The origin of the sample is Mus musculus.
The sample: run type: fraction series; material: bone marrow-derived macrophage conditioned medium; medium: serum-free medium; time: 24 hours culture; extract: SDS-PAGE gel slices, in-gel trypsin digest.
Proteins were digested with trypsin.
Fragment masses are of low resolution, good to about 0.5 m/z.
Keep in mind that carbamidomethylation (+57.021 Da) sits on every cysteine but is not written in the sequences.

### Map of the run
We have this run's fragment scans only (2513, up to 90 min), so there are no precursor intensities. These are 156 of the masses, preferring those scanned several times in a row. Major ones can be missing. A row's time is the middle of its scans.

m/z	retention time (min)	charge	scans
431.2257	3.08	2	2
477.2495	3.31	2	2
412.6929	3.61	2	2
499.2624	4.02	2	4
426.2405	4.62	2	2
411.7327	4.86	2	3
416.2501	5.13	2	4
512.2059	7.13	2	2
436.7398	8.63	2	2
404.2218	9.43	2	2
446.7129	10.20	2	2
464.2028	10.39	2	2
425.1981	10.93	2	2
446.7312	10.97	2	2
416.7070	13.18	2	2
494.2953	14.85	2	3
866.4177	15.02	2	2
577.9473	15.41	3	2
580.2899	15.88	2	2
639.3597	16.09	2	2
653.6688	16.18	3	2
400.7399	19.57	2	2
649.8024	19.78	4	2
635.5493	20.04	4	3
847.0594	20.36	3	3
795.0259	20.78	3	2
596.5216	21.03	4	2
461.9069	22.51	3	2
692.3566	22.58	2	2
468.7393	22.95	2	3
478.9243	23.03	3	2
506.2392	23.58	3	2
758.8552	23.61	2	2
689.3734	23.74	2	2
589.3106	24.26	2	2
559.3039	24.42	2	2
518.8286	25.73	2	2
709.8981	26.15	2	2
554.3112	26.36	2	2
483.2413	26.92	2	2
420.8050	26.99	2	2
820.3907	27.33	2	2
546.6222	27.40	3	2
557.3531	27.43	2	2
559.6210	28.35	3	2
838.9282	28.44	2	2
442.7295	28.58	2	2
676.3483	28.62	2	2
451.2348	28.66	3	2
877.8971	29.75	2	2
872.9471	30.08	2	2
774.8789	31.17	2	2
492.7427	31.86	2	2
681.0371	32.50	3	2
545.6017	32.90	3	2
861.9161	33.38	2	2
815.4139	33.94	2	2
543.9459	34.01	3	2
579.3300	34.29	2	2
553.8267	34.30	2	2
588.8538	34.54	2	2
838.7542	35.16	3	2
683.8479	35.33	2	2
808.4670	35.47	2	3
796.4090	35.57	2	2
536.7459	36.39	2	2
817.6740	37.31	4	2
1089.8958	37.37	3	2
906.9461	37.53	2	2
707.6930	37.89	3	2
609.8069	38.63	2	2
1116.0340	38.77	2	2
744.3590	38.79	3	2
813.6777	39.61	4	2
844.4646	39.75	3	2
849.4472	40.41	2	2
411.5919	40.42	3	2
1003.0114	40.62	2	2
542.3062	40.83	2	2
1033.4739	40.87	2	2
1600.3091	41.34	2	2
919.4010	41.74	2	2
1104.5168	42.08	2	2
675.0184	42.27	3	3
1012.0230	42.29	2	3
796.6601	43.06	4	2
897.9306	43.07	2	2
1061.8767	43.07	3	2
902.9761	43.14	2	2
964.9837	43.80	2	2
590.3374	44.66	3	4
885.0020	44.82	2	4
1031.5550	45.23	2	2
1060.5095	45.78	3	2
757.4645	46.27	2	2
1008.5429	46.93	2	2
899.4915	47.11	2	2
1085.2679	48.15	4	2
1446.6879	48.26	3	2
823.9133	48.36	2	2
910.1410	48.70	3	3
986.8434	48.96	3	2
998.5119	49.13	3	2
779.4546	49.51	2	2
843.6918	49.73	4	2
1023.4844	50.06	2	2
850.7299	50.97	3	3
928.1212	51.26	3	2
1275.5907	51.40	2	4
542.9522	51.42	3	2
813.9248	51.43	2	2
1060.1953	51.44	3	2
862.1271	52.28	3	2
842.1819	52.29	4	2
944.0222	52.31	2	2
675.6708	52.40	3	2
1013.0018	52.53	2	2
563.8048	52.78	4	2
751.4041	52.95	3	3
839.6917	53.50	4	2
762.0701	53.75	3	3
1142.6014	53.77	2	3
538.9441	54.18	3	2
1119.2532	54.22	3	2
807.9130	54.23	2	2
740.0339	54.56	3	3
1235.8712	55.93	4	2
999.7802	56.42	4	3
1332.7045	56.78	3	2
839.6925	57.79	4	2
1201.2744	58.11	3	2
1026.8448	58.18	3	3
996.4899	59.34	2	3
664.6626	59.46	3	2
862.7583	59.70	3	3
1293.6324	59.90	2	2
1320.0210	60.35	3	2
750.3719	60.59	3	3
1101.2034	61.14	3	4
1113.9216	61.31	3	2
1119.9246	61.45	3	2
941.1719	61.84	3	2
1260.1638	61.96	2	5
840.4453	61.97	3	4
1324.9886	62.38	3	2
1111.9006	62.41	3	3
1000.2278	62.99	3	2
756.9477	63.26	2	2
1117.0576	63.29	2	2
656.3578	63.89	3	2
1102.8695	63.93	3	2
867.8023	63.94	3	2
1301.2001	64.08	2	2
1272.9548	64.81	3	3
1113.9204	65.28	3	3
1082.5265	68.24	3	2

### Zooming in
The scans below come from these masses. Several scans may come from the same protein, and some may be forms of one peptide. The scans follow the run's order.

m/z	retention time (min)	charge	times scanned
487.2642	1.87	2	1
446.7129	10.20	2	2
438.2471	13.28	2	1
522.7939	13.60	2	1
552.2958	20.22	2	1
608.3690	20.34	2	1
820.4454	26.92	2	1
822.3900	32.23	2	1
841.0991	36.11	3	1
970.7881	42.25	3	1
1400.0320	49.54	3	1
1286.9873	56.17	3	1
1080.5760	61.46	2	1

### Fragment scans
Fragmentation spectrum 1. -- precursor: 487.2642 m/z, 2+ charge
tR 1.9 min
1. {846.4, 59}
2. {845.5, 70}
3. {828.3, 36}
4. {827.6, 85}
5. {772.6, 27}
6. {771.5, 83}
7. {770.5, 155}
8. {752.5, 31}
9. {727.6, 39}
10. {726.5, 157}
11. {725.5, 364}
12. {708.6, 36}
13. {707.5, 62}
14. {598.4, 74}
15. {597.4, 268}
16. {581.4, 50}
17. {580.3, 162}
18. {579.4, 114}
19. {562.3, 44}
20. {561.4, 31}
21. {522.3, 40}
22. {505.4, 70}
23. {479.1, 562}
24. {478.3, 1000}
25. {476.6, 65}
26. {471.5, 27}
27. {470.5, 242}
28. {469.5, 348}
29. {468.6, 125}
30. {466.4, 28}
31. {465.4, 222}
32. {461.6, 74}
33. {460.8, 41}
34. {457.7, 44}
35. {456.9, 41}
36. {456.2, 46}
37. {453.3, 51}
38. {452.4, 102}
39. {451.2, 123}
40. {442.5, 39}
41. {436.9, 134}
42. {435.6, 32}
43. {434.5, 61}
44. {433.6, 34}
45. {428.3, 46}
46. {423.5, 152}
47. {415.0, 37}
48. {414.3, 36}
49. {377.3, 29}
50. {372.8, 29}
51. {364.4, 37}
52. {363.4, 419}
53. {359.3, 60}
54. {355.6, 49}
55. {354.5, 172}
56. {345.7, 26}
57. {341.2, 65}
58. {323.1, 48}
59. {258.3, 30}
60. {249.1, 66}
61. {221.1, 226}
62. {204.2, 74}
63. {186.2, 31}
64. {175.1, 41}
Assigned peaks:
478.3,parent-H2O^2
363.4,y6^2
725.5,y6
469.5,y4
597.4,y5
221.1,a2
726.5,y6 isotope
770.5,b6
436.9,y7^2
579.4,y5-H2O
827.6,b7
771.5,b6 isotope
598.4,y5 isotope
204.2,y2
505.4,b4
341.2,y3
707.5,y6-H2O
359.3,b3-H2O
752.5,b6-H2O
377.3,b3
Peptide call: TFKQQHGK
Match probability: 99%
Source protein: Citrate synthase, mitochondrial (Cs, Q9CZU6)

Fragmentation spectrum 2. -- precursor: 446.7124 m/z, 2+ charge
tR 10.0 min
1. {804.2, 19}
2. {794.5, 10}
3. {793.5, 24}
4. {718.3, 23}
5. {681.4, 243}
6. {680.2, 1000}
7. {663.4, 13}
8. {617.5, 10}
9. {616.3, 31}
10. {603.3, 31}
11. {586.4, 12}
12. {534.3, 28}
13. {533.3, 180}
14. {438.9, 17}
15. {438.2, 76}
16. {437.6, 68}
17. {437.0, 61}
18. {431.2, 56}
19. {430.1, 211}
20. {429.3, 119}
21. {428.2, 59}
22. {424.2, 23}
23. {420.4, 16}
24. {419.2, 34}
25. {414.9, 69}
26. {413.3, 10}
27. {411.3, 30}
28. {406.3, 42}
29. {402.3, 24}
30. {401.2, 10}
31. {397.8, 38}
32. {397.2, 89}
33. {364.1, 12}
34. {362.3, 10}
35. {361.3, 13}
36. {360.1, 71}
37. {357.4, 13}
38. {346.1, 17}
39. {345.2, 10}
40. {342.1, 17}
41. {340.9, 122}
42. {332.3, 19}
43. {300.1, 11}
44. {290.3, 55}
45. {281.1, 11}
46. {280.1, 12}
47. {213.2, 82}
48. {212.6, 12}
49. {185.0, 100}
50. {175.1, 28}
Assigned peaks:
680.2,y5
681.4,y5 isotope
533.3,y4
340.9,y5^2
397.2,y6^2
213.2,b2
360.1,b3
419.2,y3
603.3,b5
175.1,y1
534.3,y4 isotope
718.3,b6
Peptide call: VIM[+15.9949]NEDR
Match probability: 99%
Source protein: Coagulation factor XIII A chain (F13a1, Q8BH61)

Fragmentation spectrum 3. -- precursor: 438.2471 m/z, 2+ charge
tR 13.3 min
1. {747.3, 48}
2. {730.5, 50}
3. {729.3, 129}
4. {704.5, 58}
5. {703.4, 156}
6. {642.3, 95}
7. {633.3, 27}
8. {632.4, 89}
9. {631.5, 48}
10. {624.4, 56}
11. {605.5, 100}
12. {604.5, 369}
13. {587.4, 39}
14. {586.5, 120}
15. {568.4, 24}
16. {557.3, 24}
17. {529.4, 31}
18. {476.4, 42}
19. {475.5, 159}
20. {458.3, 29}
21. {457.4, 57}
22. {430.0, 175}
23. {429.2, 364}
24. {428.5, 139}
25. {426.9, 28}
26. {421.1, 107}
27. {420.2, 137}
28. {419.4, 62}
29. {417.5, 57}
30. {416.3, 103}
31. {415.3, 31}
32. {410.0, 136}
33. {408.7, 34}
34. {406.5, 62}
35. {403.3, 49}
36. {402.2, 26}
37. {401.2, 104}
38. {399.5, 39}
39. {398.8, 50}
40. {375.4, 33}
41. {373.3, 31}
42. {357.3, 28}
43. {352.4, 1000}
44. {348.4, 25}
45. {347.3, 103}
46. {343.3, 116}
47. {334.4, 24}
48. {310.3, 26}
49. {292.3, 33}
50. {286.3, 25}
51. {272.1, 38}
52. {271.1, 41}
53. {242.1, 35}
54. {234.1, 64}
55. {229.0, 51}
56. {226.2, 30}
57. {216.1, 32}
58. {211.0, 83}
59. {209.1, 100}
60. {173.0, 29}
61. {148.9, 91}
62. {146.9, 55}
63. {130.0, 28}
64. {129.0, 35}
Assigned peaks:
352.4,y6^2
604.5,y5
429.2,parent-H2O^2
475.5,y4
703.4,y6
410.0,y7^2
729.3,b7
586.5,y5-H2O
401.2,b4
347.3,y3
605.5,y5 isotope
642.3,b6
234.1,y2
704.5,y6 isotope
457.4,y4-H2O
624.4,b6-H2O
476.4,y4 isotope
216.1,y2-H2O
173.0,b2
402.2,b4 isotope
Peptide call: GDVEKLSK
Match probability: 99%
Source protein: Actin-related protein 2 (Actr2, P61161)

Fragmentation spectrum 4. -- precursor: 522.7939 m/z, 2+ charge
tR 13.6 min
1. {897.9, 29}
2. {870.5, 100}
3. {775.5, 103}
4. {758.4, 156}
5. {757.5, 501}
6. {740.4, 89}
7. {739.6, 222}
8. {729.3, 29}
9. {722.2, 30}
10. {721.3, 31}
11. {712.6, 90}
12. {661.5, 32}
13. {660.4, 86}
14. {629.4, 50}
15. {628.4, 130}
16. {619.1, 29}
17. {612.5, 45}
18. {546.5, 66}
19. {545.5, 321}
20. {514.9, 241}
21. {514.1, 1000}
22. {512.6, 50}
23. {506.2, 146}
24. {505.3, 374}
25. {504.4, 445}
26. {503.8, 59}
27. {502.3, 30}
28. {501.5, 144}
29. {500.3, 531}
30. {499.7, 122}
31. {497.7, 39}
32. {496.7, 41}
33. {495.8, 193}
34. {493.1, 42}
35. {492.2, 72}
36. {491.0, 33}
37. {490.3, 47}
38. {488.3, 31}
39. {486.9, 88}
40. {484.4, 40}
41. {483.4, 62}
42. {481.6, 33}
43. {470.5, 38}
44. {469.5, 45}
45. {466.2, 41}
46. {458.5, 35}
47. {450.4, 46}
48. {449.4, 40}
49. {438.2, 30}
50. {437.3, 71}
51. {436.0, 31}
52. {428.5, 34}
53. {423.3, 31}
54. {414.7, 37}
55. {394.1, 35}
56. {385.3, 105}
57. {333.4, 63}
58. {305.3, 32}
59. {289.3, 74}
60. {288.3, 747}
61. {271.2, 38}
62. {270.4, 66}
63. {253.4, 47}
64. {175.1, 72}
Assigned peaks:
514.1,parent-H2O^2
288.3,y2
500.3,b4
757.5,b6
545.5,y4
739.6,b6-H2O
501.5,b4 isotope
628.4,b5
385.3,b3
775.5,y6
870.5,b7
660.4,y5
175.1,y1
546.5,y4 isotope
483.4,b4-NH3
629.4,b5 isotope
253.4,b2-NH3
661.5,y5 isotope
Peptide call: LRDDKELR
Match probability: 99%
Source protein: Fumarylacetoacetase (Fah, P35505)

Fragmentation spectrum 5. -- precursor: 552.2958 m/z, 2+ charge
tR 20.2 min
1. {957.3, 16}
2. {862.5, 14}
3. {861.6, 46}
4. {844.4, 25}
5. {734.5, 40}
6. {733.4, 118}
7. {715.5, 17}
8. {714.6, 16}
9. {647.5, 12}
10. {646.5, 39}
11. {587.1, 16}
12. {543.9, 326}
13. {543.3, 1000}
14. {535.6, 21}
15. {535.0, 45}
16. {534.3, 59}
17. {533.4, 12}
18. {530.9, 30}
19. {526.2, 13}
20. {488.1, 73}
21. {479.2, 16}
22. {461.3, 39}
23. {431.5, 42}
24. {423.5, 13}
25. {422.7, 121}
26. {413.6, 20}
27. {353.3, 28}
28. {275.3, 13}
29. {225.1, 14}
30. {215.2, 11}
Assigned peaks:
543.3,parent-H2O^2
422.7,y8-H2O^2 or y8-NH3^2
733.4,y7
488.1,y9^2
861.6,y8
431.5,y8^2
734.5,y7 isotope
461.3,y4
646.5,y6
353.3,b3-H2O
844.4,y8-NH3
862.5,y8 isotope
647.5,y6 isotope
Peptide call: ELQSGKWGAK
Match probability: 99%
Source protein: Coagulation factor XIII A chain (F13a1, Q8BH61)

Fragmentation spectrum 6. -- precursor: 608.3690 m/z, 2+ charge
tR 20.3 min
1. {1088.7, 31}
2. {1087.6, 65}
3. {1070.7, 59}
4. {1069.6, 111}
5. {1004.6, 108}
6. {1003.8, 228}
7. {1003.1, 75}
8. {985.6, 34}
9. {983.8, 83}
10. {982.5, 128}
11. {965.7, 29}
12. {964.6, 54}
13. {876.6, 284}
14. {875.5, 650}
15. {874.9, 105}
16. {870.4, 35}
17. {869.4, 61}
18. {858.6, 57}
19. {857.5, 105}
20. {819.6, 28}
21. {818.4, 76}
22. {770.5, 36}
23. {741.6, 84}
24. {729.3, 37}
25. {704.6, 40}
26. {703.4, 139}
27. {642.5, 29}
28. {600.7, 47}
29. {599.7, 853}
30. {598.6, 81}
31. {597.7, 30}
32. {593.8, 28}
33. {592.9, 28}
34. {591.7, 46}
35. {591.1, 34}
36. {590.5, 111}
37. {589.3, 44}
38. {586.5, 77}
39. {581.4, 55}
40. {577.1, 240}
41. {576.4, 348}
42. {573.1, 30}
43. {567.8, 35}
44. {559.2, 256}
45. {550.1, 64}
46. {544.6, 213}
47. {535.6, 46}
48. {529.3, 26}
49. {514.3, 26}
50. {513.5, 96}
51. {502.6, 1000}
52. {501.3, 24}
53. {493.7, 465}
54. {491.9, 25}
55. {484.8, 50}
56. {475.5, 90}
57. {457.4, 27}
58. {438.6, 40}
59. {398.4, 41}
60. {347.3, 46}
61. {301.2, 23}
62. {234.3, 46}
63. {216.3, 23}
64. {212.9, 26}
Compared with scan 3, this peptide measures about 340.24 Da heavier. Recurring here: scan 3's y2, y3, y4 and y6. Moved by the same mass: scan 3's b2 to 513.5 (b5 here), b4 to 741.6 (b7 here), b6 to 982.5 (b9 here), b7 to 1069.6 (b10 here).
Assigned peaks:
502.6,y9^2
599.7,parent-H2O^2
875.5,y8
876.6,y8 isotope
559.2,y10^2
1003.8,y9
703.4,y6
982.5,b9
1069.6,b10
1004.6,y9 isotope
857.5,y8-H2O
513.5,b5
475.5,y4
741.6,b7
586.5,y5-H2O
818.4,y7
869.4,b8
1070.7,b10 isotope
964.6,b9-H2O
234.3,y2
347.3,y3
398.4,b4
704.6,y6 isotope
870.4,b8 isotope
985.6,y9-H2O
819.6,y7 isotope
457.4,y4-H2O
514.3,b5 isotope
Peptide call: VLKGDVEKLSK
Match probability: 99%
Source protein: Actin-related protein 2 (Actr2, P61161)

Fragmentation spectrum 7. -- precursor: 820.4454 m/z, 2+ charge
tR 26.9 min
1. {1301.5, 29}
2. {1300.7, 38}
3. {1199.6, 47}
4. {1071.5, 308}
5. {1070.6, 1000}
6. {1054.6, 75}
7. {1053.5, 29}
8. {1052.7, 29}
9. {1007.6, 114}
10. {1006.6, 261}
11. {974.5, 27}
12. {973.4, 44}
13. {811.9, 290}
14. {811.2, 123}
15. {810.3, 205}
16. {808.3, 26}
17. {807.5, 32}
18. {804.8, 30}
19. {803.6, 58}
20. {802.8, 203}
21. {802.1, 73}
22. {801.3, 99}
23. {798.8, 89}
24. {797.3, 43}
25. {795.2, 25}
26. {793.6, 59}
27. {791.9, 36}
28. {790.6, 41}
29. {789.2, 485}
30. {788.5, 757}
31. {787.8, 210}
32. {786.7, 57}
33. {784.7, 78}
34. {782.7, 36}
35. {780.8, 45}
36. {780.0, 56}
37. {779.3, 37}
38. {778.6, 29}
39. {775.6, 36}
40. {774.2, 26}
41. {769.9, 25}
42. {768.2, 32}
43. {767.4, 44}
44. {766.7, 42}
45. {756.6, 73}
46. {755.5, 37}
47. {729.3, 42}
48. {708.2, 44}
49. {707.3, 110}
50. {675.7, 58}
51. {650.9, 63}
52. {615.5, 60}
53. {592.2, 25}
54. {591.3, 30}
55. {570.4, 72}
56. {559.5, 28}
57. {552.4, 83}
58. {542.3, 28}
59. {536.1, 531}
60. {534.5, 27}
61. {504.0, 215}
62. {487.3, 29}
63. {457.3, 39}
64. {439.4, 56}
Assigned peaks:
1070.6,y9
536.1,y9^2
1071.5,y9 isotope
707.3,y12^2
552.4,b5-H2O
570.4,b5
615.5,y5
1199.6,y10
973.4,y8
1300.7,y11
1053.5,y9-NH3
1301.5,y11 isotope
1052.7,y9-H2O
542.3,a5
974.5,y8 isotope
Peptide call: ILLTEPPM[+15.9949]NPTKNR
Match probability: 99%
Source protein: Actin-related protein 2 (Actr2, P61161)

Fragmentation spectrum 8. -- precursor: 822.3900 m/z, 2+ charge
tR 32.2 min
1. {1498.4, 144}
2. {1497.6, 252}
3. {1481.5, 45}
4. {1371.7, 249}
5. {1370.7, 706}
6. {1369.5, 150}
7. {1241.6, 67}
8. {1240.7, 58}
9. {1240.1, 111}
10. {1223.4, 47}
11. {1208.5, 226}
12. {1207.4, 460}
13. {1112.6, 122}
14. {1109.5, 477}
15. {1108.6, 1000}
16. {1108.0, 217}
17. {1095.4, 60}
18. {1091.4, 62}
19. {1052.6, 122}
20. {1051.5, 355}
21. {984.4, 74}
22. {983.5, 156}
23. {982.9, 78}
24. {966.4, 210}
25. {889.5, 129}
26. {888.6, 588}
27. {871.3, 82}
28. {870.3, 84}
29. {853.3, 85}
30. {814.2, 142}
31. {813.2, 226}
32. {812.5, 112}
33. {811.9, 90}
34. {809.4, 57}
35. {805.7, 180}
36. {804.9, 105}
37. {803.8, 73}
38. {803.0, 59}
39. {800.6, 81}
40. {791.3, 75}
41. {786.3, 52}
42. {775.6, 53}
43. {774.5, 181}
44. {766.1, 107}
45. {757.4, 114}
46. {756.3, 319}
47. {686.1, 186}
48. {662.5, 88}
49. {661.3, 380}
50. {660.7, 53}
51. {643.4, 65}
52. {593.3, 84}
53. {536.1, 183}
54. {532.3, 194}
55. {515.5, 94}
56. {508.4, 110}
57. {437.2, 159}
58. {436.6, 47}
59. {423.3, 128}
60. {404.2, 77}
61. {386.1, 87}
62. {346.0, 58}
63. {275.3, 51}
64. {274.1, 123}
Assigned peaks:
1108.6,y9
1370.7,y11
888.6,y7
1109.5,y9 isotope
661.3,y5
1051.5,y8
756.3,b6
1497.6,b12
1371.7,y11 isotope
813.2,parent-H2O^2
966.4,b8-NH3
532.3,y4
686.1,y11^2
774.5,y6
437.2,b3
983.5,b8
1369.5,b11
1498.4,b12 isotope
889.5,y7 isotope
274.1,b2
1112.6,b9
1052.6,y8 isotope
766.1,y12^2
662.5,y5 isotope
853.3,b7-NH3
593.3,b5
870.3,b7
404.2,y3
984.4,b8 isotope
643.4,y5-H2O
1091.4,y9-NH3
1095.4,b9-NH3
1240.7,b10
775.6,y6 isotope
Peptide call: LCYVGYNIEQEQK
Match probability: 99%
Source protein: Actin-related protein 2 (Actr2, P61161)

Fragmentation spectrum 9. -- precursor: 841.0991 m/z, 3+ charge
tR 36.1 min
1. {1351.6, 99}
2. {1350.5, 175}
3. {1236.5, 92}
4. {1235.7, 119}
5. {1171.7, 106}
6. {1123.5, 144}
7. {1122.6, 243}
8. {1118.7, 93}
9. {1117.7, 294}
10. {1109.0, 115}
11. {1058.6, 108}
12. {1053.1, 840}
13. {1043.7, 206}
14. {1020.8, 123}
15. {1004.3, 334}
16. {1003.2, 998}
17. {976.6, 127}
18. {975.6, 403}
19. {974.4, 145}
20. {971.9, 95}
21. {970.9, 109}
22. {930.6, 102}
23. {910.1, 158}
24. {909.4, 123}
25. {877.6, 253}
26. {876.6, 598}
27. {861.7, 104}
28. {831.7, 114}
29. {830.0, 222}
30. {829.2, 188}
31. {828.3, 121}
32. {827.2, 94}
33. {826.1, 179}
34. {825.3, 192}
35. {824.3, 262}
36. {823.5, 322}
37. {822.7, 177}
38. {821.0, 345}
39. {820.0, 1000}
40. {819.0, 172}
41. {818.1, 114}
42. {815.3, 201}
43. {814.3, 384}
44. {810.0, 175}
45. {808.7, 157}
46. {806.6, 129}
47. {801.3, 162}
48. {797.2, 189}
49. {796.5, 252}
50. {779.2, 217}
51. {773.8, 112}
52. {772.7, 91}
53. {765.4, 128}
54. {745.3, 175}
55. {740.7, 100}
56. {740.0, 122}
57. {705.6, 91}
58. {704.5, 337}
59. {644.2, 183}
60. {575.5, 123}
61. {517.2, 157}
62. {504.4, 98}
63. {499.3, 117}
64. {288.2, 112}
Assigned peaks:
1003.2,y18^2
876.6,y8
975.6,y9
704.5,y6
823.5,b15^2
1117.7,b21^2
877.6,y8 isotope
796.5,y14^2
1122.6,y10
1043.7,b10
974.4,b18^2 or y17^2
1123.5,y10 isotope
976.6,y9 isotope
575.5,y5
740.0,y13^2
1235.7,y11
288.2,y2
1171.7,b11
930.6,b9
504.4,y4
1236.5,y11 isotope
705.6,y6 isotope
Peptide call: STTKVGNIEIKDLM[+15.9949]VGDEASELR
Match probability: 99%
Source protein: Actin-related protein 2 (Actr2, P61161)

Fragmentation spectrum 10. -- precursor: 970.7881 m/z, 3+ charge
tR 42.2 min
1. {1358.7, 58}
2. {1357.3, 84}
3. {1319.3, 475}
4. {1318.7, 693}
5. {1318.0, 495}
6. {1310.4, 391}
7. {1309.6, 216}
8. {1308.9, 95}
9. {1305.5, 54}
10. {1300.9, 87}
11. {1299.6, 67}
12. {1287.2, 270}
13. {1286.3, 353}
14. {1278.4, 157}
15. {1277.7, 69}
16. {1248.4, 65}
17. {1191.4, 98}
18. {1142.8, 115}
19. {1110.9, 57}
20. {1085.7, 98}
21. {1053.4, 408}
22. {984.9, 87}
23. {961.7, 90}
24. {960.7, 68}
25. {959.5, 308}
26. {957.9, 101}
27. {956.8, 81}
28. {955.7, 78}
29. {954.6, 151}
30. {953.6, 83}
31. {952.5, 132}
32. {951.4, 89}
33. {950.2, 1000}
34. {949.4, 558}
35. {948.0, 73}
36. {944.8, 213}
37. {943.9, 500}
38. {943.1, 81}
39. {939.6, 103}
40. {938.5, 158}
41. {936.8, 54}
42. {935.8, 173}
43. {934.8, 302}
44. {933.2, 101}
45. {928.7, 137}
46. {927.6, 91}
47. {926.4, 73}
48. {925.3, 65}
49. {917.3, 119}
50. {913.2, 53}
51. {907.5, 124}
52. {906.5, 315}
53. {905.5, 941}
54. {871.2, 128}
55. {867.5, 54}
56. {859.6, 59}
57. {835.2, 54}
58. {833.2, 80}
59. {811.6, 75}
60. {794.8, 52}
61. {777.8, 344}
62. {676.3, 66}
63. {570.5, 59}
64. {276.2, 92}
Assigned peaks:
1318.0,b21^2
1053.4,y17^2
777.8,y13^2
1309.6,b21-NH3^2 or b21-H2O^2
1142.8,y10
933.2,y22^3
1085.7,y9
276.2,y2
984.9,y16^2
943.1,b7
811.6,b12^2
926.4,b7-NH3
925.3,b7-H2O
1248.4,y20^2
859.6,y7
1305.5,y21^2
Peptide call: NWDDM[+15.9949]KHLWDYTFGPEKLNIDTR
Match probability: 99%
Source protein: Actin-related protein 2 (Actr2, P61161)

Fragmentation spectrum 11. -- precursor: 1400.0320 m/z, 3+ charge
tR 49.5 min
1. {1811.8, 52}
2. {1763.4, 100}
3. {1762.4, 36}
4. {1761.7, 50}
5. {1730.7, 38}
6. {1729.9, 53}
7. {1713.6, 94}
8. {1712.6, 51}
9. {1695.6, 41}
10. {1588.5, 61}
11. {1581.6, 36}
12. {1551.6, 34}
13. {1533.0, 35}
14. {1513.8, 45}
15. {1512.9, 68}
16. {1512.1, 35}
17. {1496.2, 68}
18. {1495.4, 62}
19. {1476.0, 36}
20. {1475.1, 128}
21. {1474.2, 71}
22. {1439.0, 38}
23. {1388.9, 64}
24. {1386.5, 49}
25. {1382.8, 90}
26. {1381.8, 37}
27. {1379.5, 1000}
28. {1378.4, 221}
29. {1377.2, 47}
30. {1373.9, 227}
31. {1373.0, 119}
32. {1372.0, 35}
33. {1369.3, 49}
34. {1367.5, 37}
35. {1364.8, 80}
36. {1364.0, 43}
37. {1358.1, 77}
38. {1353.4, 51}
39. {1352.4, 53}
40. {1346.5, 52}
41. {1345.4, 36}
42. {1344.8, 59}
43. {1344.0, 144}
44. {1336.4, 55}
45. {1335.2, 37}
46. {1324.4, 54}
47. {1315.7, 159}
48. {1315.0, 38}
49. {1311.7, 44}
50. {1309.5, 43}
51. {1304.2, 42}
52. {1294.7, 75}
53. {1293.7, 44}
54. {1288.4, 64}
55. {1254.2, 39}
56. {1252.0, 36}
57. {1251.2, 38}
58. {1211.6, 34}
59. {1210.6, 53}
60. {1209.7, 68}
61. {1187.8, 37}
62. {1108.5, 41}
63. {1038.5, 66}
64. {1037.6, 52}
Assigned peaks:
1344.0,y25^2
1474.2,y27^2
1209.7,y11
1512.9,b14
1210.6,y11 isotope
1037.6,y9
1513.8,b14 isotope
Peptide call: AALPSHVVTM[+15.9949]LDNFPTNLHPM[+15.9949]SQLSAAITALNSESNFAR
Match probability: 90%
Source protein: Citrate synthase, mitochondrial (Cs, Q9CZU6)

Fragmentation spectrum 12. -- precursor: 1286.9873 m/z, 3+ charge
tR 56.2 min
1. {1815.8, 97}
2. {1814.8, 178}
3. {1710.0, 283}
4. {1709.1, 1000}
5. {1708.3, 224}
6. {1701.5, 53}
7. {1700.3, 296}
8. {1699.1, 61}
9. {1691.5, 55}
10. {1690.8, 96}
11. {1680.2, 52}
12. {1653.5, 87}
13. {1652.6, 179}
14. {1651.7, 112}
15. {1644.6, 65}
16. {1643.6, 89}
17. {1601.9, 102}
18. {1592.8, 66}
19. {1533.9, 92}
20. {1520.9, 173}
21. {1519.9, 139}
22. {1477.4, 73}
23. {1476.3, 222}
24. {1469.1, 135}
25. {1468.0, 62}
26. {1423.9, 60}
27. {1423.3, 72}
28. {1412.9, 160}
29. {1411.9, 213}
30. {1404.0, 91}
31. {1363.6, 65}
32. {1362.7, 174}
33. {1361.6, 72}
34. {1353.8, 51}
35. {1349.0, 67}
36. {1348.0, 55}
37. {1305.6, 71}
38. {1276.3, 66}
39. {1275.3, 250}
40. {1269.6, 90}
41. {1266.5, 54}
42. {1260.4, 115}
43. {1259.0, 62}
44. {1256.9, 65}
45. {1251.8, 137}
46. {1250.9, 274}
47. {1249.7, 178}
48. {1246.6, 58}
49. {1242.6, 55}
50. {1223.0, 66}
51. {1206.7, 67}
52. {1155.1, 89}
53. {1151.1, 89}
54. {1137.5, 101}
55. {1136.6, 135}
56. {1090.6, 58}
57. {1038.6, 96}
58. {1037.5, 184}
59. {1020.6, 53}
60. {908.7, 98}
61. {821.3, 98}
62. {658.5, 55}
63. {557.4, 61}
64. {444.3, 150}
Assigned peaks:
1708.3,b29^2
1476.3,b25^2
1411.9,b24^2
1037.5,y9
1249.7,y11
1814.8,b31^2
1362.7,b23^2
444.3,y4
1519.9,b26^2
1136.6,y10
1651.7,b28^2
1137.5,y10 isotope
908.7,b23^3 or y8
821.3,y7
1038.6,y9 isotope
1533.9,y27^2
1155.1,b19^2
1305.6,b22^2
1349.0,y12
557.4,y5
1423.9,y25^2
1090.6,b18^2
658.5,y6
1020.6,y9-NH3
Peptide call: EKLCYVGYNIEQEQKLALETTVLVESYTLPDGR
Match probability: 90%
Source protein: Actin-related protein 2 (Actr2, P61161)

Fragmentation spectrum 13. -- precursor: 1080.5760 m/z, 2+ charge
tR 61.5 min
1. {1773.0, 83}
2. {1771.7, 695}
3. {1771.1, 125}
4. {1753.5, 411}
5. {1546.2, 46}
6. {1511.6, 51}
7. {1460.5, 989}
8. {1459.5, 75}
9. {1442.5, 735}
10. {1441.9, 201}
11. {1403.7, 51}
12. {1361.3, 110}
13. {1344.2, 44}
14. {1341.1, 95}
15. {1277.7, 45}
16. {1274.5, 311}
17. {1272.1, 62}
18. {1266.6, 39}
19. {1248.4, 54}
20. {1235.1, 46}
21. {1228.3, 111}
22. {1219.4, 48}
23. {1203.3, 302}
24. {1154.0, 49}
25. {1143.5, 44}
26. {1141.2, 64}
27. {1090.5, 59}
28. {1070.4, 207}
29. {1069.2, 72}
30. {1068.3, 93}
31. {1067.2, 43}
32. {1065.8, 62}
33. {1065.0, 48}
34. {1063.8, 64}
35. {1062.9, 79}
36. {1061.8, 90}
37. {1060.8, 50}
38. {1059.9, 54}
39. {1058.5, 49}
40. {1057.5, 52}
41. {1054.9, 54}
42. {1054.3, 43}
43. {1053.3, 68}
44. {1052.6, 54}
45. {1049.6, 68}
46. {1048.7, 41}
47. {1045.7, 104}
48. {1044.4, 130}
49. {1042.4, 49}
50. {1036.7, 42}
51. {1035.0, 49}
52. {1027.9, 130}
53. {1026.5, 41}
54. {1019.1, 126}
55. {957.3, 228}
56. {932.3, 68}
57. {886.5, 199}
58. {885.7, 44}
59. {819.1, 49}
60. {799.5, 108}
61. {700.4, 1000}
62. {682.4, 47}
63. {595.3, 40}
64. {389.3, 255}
Assigned peaks:
700.4,y7
1460.5,b15
1442.5,b15-H2O
1771.7,b18
1274.5,b13
1203.3,b12
957.3,y10
1070.4,y11
886.5,y9
1019.1,b10
1228.3,y13
1361.3,b14
799.5,y8
932.3,b9
1090.5,b11
1511.6,y16
819.1,b8
Peptide call: GVDIYTGLLSALASVPTLPGES
Match probability: 90%
Source protein: Aminoacylase-1 (Acy1, Q99JW2)

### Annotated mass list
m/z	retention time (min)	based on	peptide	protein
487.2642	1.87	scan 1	TFKQQHGK	Cs
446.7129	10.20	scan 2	VIM[+15.9949]NEDR	F13a1
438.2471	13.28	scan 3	GDVEKLSK	Actr2
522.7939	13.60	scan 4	LRDDKELR	Fah
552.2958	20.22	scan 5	ELQSGKWGAK	F13a1
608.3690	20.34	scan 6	VLKGDVEKLSK	Actr2
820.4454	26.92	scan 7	ILLTEPPM[+15.9949]NPTKNR	Actr2
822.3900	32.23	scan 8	LCYVGYNIEQEQK	Actr2
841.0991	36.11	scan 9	STTKVGNIEIKDLM[+15.9949]VGDEASELR	Actr2
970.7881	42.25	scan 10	NWDDM[+15.9949]KHLWDYTFGPEKLNIDTR	Actr2
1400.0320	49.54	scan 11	AALPSHVVTM[+15.9949]LDNFPTNLHPM[+15.9949]SQLSAAITALNSESNFAR	Cs
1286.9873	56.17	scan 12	EKLCYVGYNIEQEQKLALETTVLVESYTLPDGR	Actr2
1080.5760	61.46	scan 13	GVDIYTGLLSALASVPTLPGES	Acy1

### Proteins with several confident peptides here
- Scans 1 and 11: 2 peptides of Citrate synthase, mitochondrial (Cs, Q9CZU6). These scans cover residues 50-57 and 145-183 of its 464 residues.
- Scans 2 and 5: 2 peptides of Coagulation factor XIII A chain (F13a1, Q8BH61). These scans cover residues 125-141 of its 732 residues.
- Scans 3, 6, 7, 8, 9, 10 and 12: 7 peptides of Actin-related protein 2 (Actr2, P61161). These scans cover residues 43-65, 81-103, 107-120, 218-250 and 329-339 of its 394 residues.